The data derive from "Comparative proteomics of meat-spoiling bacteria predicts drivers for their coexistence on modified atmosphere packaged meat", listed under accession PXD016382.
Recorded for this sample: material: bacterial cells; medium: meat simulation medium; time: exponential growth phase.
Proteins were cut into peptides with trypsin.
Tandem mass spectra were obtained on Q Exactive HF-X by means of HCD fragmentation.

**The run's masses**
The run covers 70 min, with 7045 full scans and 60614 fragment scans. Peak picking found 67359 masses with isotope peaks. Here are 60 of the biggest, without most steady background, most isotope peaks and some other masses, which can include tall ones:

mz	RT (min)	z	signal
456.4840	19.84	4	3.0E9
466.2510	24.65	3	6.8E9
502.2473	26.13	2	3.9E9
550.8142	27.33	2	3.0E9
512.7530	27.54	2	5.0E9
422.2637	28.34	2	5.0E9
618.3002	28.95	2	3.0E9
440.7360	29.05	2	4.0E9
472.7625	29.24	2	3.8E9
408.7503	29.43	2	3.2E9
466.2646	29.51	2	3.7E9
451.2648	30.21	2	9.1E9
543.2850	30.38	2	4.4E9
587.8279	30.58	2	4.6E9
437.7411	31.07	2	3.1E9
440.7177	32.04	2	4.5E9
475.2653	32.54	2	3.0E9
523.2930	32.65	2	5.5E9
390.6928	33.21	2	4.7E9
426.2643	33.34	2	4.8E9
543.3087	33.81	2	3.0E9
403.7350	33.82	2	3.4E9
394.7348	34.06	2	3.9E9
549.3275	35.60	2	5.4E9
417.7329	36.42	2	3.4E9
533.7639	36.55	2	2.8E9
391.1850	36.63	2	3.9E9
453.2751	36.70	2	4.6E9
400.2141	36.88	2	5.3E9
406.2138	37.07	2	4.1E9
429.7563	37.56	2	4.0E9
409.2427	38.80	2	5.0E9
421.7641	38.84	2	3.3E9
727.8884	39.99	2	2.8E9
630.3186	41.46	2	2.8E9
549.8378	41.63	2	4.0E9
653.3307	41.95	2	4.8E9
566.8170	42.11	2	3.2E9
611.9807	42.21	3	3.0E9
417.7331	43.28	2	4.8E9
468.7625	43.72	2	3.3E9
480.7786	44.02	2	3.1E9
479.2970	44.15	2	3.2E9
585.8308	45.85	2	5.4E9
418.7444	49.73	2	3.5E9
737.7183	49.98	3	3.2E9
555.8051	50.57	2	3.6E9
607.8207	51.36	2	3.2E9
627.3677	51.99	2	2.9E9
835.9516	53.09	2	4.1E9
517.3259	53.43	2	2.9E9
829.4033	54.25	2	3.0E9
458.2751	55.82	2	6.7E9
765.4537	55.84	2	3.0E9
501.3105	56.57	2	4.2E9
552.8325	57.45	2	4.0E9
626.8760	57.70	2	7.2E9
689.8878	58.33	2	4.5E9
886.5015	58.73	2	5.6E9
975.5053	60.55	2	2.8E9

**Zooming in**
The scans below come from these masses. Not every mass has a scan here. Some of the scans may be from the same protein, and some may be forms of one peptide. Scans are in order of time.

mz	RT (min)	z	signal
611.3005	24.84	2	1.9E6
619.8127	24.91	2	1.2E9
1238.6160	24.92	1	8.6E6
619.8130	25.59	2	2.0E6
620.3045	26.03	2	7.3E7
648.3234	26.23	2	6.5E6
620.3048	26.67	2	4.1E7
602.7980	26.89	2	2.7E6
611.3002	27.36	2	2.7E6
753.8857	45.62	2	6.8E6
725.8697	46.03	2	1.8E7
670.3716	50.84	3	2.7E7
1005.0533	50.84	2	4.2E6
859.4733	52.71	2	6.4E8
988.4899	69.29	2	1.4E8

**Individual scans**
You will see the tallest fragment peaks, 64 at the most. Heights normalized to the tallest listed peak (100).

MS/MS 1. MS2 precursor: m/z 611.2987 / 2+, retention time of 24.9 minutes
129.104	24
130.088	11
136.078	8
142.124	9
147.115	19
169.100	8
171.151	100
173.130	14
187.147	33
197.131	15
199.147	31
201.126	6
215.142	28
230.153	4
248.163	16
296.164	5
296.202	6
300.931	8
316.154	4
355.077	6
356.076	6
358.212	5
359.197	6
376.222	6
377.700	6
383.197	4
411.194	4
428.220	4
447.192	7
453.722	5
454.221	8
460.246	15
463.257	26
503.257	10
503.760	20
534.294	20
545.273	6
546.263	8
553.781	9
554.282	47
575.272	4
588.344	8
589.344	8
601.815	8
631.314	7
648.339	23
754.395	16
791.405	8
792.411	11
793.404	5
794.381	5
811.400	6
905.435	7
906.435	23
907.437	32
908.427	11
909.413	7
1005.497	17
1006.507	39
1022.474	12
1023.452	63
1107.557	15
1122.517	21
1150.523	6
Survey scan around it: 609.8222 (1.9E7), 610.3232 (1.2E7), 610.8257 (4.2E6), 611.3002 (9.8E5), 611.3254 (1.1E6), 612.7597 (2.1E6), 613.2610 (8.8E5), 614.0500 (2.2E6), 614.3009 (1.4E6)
Peptide matches: {"VVN[Ammonia-loss]DYNASQTK": 0.55, "VVNDYN[Ammonia-loss]ASQTK": 0.10, "another sequence or form": 0.35}
Protein: Glycerol-3-phosphate ABC transporter, periplasmic glycerol-3-phosphate-binding protein (TC 3.A.1.1.3) (C122C_0020, A0ABM9V692), if the peptide is right
Marked peaks (first sequence): y1-18 (129.10); y1-17 (130.09); Imm-Y (136.08); y1 (147.12); a2 (171.15); b2 (199.15); y2-18 (230.15); y2 (248.16); b3 (296.16); y3-18 (358.21); y3-17 (359.20); y3 (376.22); a4 (383.20); b4 (411.19); y4 (463.26); y5 (534.29); y6-17 (631.31); y6 (648.34); y7-17 (794.38); y7 (811.40); y8-18 (908.43); y8-17 (909.41); y9 (1023.45); y10 (1122.52)

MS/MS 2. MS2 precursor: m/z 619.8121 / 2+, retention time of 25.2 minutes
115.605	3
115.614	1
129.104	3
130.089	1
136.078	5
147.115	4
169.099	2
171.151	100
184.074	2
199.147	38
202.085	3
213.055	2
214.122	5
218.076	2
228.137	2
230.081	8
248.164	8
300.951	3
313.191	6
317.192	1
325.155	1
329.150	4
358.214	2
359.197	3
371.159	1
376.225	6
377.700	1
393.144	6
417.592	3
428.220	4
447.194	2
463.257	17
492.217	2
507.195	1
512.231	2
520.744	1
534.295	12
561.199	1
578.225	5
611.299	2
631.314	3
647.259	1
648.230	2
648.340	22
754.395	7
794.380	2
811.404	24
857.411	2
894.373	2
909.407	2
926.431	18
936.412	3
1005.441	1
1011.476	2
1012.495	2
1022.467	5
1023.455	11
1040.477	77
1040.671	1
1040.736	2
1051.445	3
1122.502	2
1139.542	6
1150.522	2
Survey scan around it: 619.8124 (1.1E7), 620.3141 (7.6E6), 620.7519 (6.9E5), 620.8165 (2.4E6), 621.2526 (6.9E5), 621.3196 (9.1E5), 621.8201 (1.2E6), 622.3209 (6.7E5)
Peptide matches: {"VVNDYNASQTK": 0.99}
Protein: Glycerol-3-phosphate ABC transporter, periplasmic glycerol-3-phosphate-binding protein (TC 3.A.1.1.3) (C122C_0020, A0ABM9V692)
Marked peaks: y1-18 (129.10); y1-17 (130.09); Imm-Y (136.08); y1 (147.12); a2 (171.15); b2 (199.15); internal-ND-28 (202.09); internal-VN (214.12); internal-ND (230.08); y2 (248.16); b3 (313.19); internal-VND (329.15); y3-18 (358.21); y3-17 (359.20); y3 (376.23); internal-NDY (393.14); b4 (428.22); y4 (463.26); internal-VNDY (492.22); y9-17^2+ (512.23); y9^2+ (520.74); y5 (534.30); parent-17^2+ (611.30); y6-17 (631.31); y6 (648.34); y7-17 (794.38); y7 (811.40); y8-17 (909.41); y8 (926.43); y9-18 (1022.47); y9-17 (1023.46); y9 (1040.48); y10 (1139.54)

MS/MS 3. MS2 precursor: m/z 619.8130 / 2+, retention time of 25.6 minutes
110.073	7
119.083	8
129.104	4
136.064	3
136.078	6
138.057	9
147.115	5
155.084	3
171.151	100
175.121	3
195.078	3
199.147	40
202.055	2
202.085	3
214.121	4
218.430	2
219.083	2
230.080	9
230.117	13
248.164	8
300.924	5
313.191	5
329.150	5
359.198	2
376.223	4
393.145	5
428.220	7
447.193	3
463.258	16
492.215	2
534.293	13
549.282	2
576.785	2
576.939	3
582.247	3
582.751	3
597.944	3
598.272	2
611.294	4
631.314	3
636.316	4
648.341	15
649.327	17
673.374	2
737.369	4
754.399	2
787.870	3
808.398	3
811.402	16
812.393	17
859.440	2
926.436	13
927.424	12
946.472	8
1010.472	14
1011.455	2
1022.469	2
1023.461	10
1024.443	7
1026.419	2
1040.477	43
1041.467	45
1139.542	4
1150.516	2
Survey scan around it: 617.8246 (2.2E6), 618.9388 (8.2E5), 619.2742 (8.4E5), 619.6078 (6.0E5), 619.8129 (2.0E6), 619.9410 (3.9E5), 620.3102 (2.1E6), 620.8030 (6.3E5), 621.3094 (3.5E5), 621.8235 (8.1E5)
The same precursor as scan 2 and at about the same time. Recurring here: that scan's y3, y4, y5, y6, y7, y8, y9 and y10.
Peptide matches: {"VVNDYNASQTK": 0.99}
Protein: Glycerol-3-phosphate ABC transporter, periplasmic glycerol-3-phosphate-binding protein (TC 3.A.1.1.3) (C122C_0020, A0ABM9V692)
Marked peaks: y1-18 (129.10); Imm-Y (136.08); y1 (147.12); a2 (171.15); b2 (199.15); internal-ND-28 (202.09); internal-VN (214.12); internal-ND (230.08); internal-QT (230.12); y2 (248.16); b3 (313.19); internal-VND (329.15); y3-17 (359.20); y3 (376.22); internal-NDY (393.15); b4 (428.22); y4 (463.26); internal-VNDY (492.22); y5 (534.29); parent-17^2+ (611.29); y6-17 (631.31); y6 (648.34); y7 (811.40); y8 (926.44); y9-18 (1022.47); y9-17 (1023.46); y9 (1040.48); y10 (1139.54)

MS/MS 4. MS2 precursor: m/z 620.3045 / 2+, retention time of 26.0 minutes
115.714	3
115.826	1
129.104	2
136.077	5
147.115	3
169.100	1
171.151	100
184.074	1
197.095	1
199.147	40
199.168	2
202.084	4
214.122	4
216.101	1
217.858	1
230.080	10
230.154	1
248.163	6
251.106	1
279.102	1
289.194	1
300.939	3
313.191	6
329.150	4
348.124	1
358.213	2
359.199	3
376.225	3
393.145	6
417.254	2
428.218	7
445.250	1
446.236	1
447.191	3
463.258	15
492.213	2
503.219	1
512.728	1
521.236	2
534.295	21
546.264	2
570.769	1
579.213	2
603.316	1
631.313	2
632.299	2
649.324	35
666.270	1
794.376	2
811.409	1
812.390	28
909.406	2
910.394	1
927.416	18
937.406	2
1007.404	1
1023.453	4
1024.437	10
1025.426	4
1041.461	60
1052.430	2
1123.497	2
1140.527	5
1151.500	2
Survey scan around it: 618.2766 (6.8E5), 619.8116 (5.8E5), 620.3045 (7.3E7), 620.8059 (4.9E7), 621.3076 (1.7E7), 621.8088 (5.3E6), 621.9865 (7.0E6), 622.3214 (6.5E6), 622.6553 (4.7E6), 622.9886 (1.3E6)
Compared with scan 3, this peptide measures about 0.98 Da heavier. Shared peaks include scan 3's b2, b3, b4, y1, y2, y3, y4 and y5. Shifted by that mass: that scan's y6 to 649.32, y7 to 812.39, y8 to 927.42, y9 to 1041.46, y10 to 1140.53.
Peptide matches: {"VVNDYN[Deamidated]ASQTK": 0.99}
Protein: Glycerol-3-phosphate ABC transporter, periplasmic glycerol-3-phosphate-binding protein (TC 3.A.1.1.3) (C122C_0020, A0ABM9V692)
Marked peaks: y1-18 (129.10); Imm-Y (136.08); y1 (147.12); a2 (171.15); b2 (199.15); internal-ND-28 (202.08); internal-VN (214.12); internal-SQ (216.10); internal-ND (230.08); y2-18 (230.15); y2 (248.16); internal-DY-28 (251.11); internal-DY (279.10); b3 (313.19); internal-VND (329.15); y3-18 (358.21); y3-17 (359.20); y3 (376.23); internal-NDY (393.15); b4 (428.22); y4-18 (445.25); y4 (463.26); internal-VNDY (492.21); y9^2+ (521.24); y5 (534.30); y10^2+ (570.77); y6-18 (631.31); y6-17 (632.30); y6 (649.32); y7-18 (794.38); y7 (812.39); y8-18 (909.41); y8-17 (910.39); y8 (927.42); y9-18 (1023.45); y9-17 (1024.44); y9 (1041.46); y10-17 (1123.50); y10 (1140.53)

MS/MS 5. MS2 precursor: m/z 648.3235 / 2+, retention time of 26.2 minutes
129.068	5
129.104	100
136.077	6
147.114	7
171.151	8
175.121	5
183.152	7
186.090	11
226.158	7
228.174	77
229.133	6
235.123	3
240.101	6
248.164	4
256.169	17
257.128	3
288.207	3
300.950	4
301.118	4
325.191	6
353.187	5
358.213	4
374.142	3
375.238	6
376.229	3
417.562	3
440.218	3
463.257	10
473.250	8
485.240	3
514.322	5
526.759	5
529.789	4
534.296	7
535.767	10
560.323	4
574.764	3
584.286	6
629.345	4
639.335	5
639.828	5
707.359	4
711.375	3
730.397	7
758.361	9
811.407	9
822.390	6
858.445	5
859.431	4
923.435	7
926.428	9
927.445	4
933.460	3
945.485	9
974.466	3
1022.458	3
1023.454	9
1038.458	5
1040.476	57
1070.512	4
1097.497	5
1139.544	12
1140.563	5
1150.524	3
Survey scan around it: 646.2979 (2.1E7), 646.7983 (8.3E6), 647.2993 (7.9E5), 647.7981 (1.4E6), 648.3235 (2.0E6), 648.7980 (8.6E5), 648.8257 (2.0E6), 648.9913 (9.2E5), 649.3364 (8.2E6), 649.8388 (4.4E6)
Against scan 3, the neutral mass is about 57.02 Da heavier. Recurring here: scan 3's y2, y3, y4, y5, y7, y8, y9 and y10. Moved by the same mass: that scan's b2 to 256.17, b4 to 485.24.
Peptide matches: {"[Carbamidomethyl]-VVNDYNASQTK": 0.60, "another sequence or form": 0.40}
Protein: Glycerol-3-phosphate ABC transporter, periplasmic glycerol-3-phosphate-binding protein (TC 3.A.1.1.3) (C122C_0020, A0ABM9V692), if the peptide is right
Marked peaks: a1 (129.10); Imm-Y (136.08); y1 (147.11); internal-NA (186.09); a2 (228.17); y2 (248.16); b2 (256.17); b3-17 (353.19); y3-18 (358.21); y3 (376.23); y4 (463.26); b4 (485.24); y5 (534.30); y7 (811.41); y8 (926.43); y9-18 (1022.46); y9-17 (1023.45); y9 (1040.48); y10 (1139.54)

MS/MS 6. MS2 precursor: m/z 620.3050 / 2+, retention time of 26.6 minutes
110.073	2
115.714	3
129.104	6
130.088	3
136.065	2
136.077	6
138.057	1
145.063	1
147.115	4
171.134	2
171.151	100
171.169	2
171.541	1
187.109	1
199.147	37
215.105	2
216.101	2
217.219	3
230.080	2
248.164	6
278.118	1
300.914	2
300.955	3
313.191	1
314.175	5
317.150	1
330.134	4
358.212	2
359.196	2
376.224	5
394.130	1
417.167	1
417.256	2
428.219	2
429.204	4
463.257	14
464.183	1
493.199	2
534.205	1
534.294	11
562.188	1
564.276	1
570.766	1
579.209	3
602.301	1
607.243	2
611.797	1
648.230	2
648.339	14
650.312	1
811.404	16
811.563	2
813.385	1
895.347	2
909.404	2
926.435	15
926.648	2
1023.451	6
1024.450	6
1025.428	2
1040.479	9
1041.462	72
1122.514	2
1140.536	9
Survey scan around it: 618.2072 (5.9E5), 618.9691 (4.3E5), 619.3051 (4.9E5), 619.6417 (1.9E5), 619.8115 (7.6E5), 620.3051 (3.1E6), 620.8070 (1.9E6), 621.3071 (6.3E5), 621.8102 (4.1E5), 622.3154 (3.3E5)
The same precursor as scan 4. A modification may sit on another residue here, which would move the fragments between the two sites. The peaks in common include that scan's y1, y2, y3, y4, y5, y9, y10 and y10^2+.
Peptide matches: {"VVN[Deamidated]DYNASQTK": 0.99}
Protein: Glycerol-3-phosphate ABC transporter, periplasmic glycerol-3-phosphate-binding protein (TC 3.A.1.1.3) (C122C_0020, A0ABM9V692)
Marked peaks: y1-18 (129.10); y1-17 (130.09); Imm-Y (136.08); y1 (147.12); a2 (171.15); internal-VN[Deamidated]-28 (187.11); b2 (199.15); internal-VN[Deamidated] (215.11); internal-SQ (216.10); y2 (248.16); internal-YN (278.12); b3 (314.18); internal-SQT (317.15); internal-VN[Deamidated]D (330.13); y3-18 (358.21); y3-17 (359.20); y3 (376.22); internal-N[Deamidated]DY (394.13); b4 (429.20); y4 (463.26); internal-DYNA (464.18); internal-VN[Deamidated]DY (493.20); y5 (534.29); y10^2+ (570.77); parent-17^2+ (611.80); y6 (648.34); y7 (811.40); y8-17 (909.40); y8 (926.44); y9-18 (1023.45); y9-18 iso1 (1024.45); y9 (1041.46); y10-18 (1122.51); y10 (1140.54)

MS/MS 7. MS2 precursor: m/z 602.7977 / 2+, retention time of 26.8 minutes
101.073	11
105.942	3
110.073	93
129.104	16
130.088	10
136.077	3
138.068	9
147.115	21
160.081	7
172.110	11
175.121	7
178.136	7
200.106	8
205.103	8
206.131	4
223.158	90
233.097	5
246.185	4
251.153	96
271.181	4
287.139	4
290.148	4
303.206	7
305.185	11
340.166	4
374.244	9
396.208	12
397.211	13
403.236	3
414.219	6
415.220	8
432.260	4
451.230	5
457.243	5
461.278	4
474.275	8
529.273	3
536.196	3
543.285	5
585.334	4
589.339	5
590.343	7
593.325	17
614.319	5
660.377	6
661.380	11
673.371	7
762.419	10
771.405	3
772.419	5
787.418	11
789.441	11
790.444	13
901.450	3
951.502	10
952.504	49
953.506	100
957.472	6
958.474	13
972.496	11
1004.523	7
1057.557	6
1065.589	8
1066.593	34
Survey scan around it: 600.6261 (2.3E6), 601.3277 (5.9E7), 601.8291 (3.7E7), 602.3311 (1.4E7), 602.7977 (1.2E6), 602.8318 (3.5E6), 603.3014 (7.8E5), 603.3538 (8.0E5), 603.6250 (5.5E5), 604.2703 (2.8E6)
Peptide matches: {"MTGQNAQAIDR": 0.90}
Protein: Glycerol-3-phosphate ABC transporter, periplasmic glycerol-3-phosphate-binding protein (TC 3.A.1.1.3) (C122C_0020, A0ABM9V692)
Marked peaks: Imm-Q (101.07); y1 (175.12); a2 (205.10); b2 (233.10); y2 (290.15); y3 (403.24); y4-17 (457.24); y4 (474.28); y6 (673.37); y7 (787.42); y9 (972.50)

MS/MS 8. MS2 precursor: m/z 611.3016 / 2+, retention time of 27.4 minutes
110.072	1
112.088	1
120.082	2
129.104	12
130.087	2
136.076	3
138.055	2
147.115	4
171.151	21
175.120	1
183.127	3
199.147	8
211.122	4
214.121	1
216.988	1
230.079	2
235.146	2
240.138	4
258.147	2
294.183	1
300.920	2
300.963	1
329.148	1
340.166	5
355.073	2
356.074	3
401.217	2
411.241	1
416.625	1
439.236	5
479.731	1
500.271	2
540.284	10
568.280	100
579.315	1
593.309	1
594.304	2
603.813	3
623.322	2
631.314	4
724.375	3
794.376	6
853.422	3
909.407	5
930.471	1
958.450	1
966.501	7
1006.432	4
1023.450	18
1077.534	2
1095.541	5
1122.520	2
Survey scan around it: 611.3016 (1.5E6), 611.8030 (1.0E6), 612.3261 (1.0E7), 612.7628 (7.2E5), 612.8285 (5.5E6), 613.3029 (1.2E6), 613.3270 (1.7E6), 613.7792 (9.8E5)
Compared with scan 2, this peptide measures about 17.02 Da lighter. Recurring here: scan 2's b2 and y1. Moved by the same mass: scan 2's y6 to 631.31, y7 to 794.38, y8 to 909.41, y9 to 1023.45, y10 to 1122.52.
Peptide matches: {"VVNDYN[Ammonia-loss]ASQTK": 0.50, "VVNDYNASQ[Ammonia-loss]TK": 0.20, "another sequence or form": 0.30}
Protein: Glycerol-3-phosphate ABC transporter, periplasmic glycerol-3-phosphate-binding protein (TC 3.A.1.1.3) (C122C_0020, A0ABM9V692), if the peptide is right
Marked peaks (first sequence): y1-18 (129.10); y1-17 (130.09); Imm-Y (136.08); y1 (147.12); a2 (171.15); b2 (199.15); internal-VND (329.15); y6 (631.31); y7 (794.38); y8 (909.41); y9-17 (1006.43); y9 (1023.45); y10 (1122.52)

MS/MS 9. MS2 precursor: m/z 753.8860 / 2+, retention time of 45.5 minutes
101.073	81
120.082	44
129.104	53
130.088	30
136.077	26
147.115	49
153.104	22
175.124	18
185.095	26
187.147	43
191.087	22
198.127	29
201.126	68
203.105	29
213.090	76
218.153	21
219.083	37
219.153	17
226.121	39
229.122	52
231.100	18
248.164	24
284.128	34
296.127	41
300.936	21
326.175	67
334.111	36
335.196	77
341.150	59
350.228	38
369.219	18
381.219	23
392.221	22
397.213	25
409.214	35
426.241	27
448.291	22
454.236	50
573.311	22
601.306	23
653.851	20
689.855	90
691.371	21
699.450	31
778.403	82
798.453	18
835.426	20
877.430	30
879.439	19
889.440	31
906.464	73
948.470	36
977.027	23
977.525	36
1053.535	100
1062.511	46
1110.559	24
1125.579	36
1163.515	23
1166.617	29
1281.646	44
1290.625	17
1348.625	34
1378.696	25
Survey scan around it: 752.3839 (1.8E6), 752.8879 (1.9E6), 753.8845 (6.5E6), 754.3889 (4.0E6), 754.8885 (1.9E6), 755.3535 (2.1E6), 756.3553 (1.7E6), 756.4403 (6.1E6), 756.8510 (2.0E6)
Peptide matches: {"[Carbamidomethyl]-APDLFQSNEISTK": 0.85, "another sequence or form": 0.15}
Protein: Glycerol-3-phosphate ABC transporter, periplasmic glycerol-3-phosphate-binding protein (TC 3.A.1.1.3) (C122C_0020, A0ABM9V692)
Marked peaks: a1 (101.07); Imm-F (120.08); y1-18 (129.10); y1-17 (130.09); y1 (147.12); internal-PD-28 (185.10); a2 (198.13); internal-IS (201.13); internal-PD (213.09); b2 (226.12); internal-DL (229.12); y2 (248.16); internal-PDL (326.18); y3 (335.20); b3 (341.15); a4 (426.24); b4 (454.24); a5 (573.31); b5 (601.31); y12^2+ (689.86); y6 (691.37); y7 (778.40); y8-17 (889.44); y8 (906.46); y9 (1053.54); y10 (1166.62); y11 (1281.65); y12 (1378.70)

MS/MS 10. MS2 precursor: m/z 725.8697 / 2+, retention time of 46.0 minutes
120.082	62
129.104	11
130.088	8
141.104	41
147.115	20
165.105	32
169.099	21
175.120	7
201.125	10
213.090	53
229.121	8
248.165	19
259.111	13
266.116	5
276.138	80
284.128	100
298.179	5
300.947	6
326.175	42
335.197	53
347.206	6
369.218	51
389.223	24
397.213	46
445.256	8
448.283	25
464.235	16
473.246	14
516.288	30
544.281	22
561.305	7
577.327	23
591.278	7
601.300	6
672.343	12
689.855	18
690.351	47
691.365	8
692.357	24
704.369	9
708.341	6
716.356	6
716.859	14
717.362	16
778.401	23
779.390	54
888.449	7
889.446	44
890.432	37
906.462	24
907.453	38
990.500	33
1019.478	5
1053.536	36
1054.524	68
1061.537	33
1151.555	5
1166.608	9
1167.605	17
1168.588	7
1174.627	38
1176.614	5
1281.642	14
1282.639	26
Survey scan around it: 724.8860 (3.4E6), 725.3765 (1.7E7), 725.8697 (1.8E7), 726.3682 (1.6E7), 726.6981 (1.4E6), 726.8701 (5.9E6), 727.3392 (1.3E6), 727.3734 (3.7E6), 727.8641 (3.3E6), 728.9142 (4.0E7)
Against scan 9, the neutral mass is about 56.03 Da lighter. The peaks in common include scan 9's y1, y2 and y3.
Peptide matches: {"APDLFQSN[Deamidated]EISTK": 0.98}
Protein: Glycerol-3-phosphate ABC transporter, periplasmic glycerol-3-phosphate-binding protein (TC 3.A.1.1.3) (C122C_0020, A0ABM9V692)
Marked peaks: Imm-F (120.08); y1-18 (129.10); y1-17 (130.09); a2 (141.10); y1 (147.12); b2 (169.10); internal-IS (201.13); internal-PD (213.09); internal-DL (229.12); y2 (248.17); b3-18 (266.12); internal-FQ (276.14); b3 (284.13); internal-PDL (326.18); y3 (335.20); a4 (369.22); internal-LFQ (389.22); b4 (397.21); y4 (448.28); internal-PDLF (473.25); a5 (516.29); b5 (544.28); y5 (577.33); b6 (672.34); y12^2+ (690.35); y6 (692.36); parent-18^2+ (716.86); parent-18^2+ iso1 (717.36); y7 (779.39); y8-18 (889.45); y8-17 (890.43); y8 (907.45); y9 (1054.52); y10 (1167.61); y11 (1282.64)

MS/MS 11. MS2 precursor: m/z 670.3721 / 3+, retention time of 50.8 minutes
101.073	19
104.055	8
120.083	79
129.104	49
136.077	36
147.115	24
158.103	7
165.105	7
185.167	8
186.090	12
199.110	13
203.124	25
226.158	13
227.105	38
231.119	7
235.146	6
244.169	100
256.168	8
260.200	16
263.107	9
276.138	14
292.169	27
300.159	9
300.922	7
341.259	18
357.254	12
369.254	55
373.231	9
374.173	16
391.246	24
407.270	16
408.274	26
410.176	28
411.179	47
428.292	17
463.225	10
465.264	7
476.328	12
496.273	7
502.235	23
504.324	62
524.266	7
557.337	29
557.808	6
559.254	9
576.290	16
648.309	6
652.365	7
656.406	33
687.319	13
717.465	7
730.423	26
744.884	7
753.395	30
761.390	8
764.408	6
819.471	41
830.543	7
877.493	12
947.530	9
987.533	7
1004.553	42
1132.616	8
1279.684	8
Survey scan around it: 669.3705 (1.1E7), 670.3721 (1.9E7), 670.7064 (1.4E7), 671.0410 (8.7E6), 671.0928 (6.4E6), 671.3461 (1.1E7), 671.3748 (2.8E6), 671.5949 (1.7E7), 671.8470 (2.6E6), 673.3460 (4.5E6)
Peptide matches: {"YKVIPEFQGQYVEALPK": 0.99}
Protein: Glycerol-3-phosphate ABC transporter, periplasmic glycerol-3-phosphate-binding protein (TC 3.A.1.1.3) (C122C_0020, A0ABM9V692)
Marked peaks: Imm-Q (101.07); Imm-F (120.08); y1-18 (129.10); Imm-Y (136.08); y1 (147.12); internal-QG (186.09); internal-PE-28 (199.11); y2-18 (226.16); internal-PE (227.11); y2 (244.17); internal-FQ (276.14); b2 (292.17); internal-VEA (300.16); internal-KVI (341.26); y3 (357.25); b3-18 (373.23); internal-PEF (374.17); y4 (428.29); internal-YVEA (463.23); y8-18^2+ (465.26); a4 (476.33); internal-PEFQ (502.24); b4 (504.32); y5 (557.34); y10-18^2+ (557.81); y6 (656.41); internal-PEFQGQ (687.32); b6 (730.42); y13-17^2+ (744.88); y13^2+ (753.40); y7 (819.47); b7 (877.49); y8 (947.53); y9 (1004.55); y10 (1132.62); y11 (1279.68)

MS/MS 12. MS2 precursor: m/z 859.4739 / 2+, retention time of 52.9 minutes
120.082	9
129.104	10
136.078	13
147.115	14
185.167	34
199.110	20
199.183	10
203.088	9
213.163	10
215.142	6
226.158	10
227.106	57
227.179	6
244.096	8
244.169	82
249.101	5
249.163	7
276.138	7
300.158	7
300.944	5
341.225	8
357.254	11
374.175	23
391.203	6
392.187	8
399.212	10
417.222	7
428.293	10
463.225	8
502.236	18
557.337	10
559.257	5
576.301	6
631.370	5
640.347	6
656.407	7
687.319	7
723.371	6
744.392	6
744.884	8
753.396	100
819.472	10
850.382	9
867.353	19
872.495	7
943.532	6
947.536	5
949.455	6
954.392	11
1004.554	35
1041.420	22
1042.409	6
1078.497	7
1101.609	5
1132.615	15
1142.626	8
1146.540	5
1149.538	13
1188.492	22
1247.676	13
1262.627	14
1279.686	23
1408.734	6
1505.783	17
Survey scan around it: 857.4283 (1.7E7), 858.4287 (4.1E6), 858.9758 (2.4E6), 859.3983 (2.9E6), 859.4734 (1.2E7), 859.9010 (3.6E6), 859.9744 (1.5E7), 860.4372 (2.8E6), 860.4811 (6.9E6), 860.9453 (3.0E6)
Relative to scan 11, this peptide measures about 291.16 Da lighter. Recurring here: scan 11's y5, y6, y7, y8, y9, y10, y11 and y13^2+. Moved by the same mass: scan 11's b4 to 213.16 (b2 here).
Peptide matches: {"VIPEFQGQYVEALPK": 0.99}
Protein: Glycerol-3-phosphate ABC transporter, periplasmic glycerol-3-phosphate-binding protein (TC 3.A.1.1.3) (C122C_0020, A0ABM9V692)
Marked peaks: Imm-F (120.08); y1-18 (129.10); Imm-Y (136.08); y1 (147.12); a2 (185.17); internal-PE-28 (199.11); b2 (213.16); y2-18 (226.16); internal-PE (227.11); y2 (244.17); internal-FQ (276.14); internal-VEA (300.16); y3 (357.25); internal-PEF (374.18); internal-QYV (391.20); internal-YVE (392.19); y4 (428.29); internal-YVEA (463.23); internal-PEFQ (502.24); y5 (557.34); internal-PEFQG (559.26); y11^2+ (640.35); y6 (656.41); internal-PEFQGQ (687.32); y13-18^2+ (744.39); y13-17^2+ (744.88); y13^2+ (753.40); y7 (819.47); y8 (947.54); y9 (1004.55); y10 (1132.62); y11 (1279.69); y12 (1408.73); y13 (1505.78)

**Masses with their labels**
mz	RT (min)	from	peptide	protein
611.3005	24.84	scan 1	VVN[Ammonia-loss]DYNASQTK (uncertain)	Glycerol-3-phosphate ABC transporter, periplasmic glycerol-3-phosphate-binding protein (TC 3.A.1.1.3) (A0ABM9V692), if the peptide is right
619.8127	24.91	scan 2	VVNDYNASQTK	Glycerol-3-phosphate ABC transporter, periplasmic glycerol-3-phosphate-binding protein (TC 3.A.1.1.3) (A0ABM9V692)
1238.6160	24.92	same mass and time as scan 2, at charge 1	VVNDYNASQTK	Glycerol-3-phosphate ABC transporter, periplasmic glycerol-3-phosphate-binding protein (TC 3.A.1.1.3) (A0ABM9V692)
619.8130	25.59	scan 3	VVNDYNASQTK	Glycerol-3-phosphate ABC transporter, periplasmic glycerol-3-phosphate-binding protein (TC 3.A.1.1.3) (A0ABM9V692)
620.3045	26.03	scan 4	VVNDYN[Deamidated]ASQTK	Glycerol-3-phosphate ABC transporter, periplasmic glycerol-3-phosphate-binding protein (TC 3.A.1.1.3) (A0ABM9V692)
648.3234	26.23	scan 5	[Carbamidomethyl]-VVNDYNASQTK (uncertain)	Glycerol-3-phosphate ABC transporter, periplasmic glycerol-3-phosphate-binding protein (TC 3.A.1.1.3) (A0ABM9V692), if the peptide is right
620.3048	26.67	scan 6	VVN[Deamidated]DYNASQTK	Glycerol-3-phosphate ABC transporter, periplasmic glycerol-3-phosphate-binding protein (TC 3.A.1.1.3) (A0ABM9V692)
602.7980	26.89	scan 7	MTGQNAQAIDR	Glycerol-3-phosphate ABC transporter, periplasmic glycerol-3-phosphate-binding protein (TC 3.A.1.1.3) (A0ABM9V692)
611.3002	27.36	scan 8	VVNDYN[Ammonia-loss]ASQTK (uncertain)	Glycerol-3-phosphate ABC transporter, periplasmic glycerol-3-phosphate-binding protein (TC 3.A.1.1.3) (A0ABM9V692), if the peptide is right
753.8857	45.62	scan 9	[Carbamidomethyl]-APDLFQSNEISTK	Glycerol-3-phosphate ABC transporter, periplasmic glycerol-3-phosphate-binding protein (TC 3.A.1.1.3) (A0ABM9V692)
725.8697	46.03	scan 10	APDLFQSN[Deamidated]EISTK	Glycerol-3-phosphate ABC transporter, periplasmic glycerol-3-phosphate-binding protein (TC 3.A.1.1.3) (A0ABM9V692)
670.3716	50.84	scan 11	YKVIPEFQGQYVEALPK	Glycerol-3-phosphate ABC transporter, periplasmic glycerol-3-phosphate-binding protein (TC 3.A.1.1.3) (A0ABM9V692)
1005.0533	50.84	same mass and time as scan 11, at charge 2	YKVIPEFQGQYVEALPK	Glycerol-3-phosphate ABC transporter, periplasmic glycerol-3-phosphate-binding protein (TC 3.A.1.1.3) (A0ABM9V692)
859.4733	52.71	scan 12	VIPEFQGQYVEALPK	Glycerol-3-phosphate ABC transporter, periplasmic glycerol-3-phosphate-binding protein (TC 3.A.1.1.3) (A0ABM9V692)
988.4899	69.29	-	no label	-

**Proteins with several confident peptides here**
- Scans 2, 3, 4, 6, 7, 9, 10, 11 and 12: 5 peptides of Glycerol-3-phosphate ABC transporter, periplasmic glycerol-3-phosphate-binding protein (TC 3.A.1.1.3) (C122C_0020, A0ABM9V692). These scans cover residues 41-79 and 89-101 of its 442 residues. Scans 1, 5 and 8 may belong here too.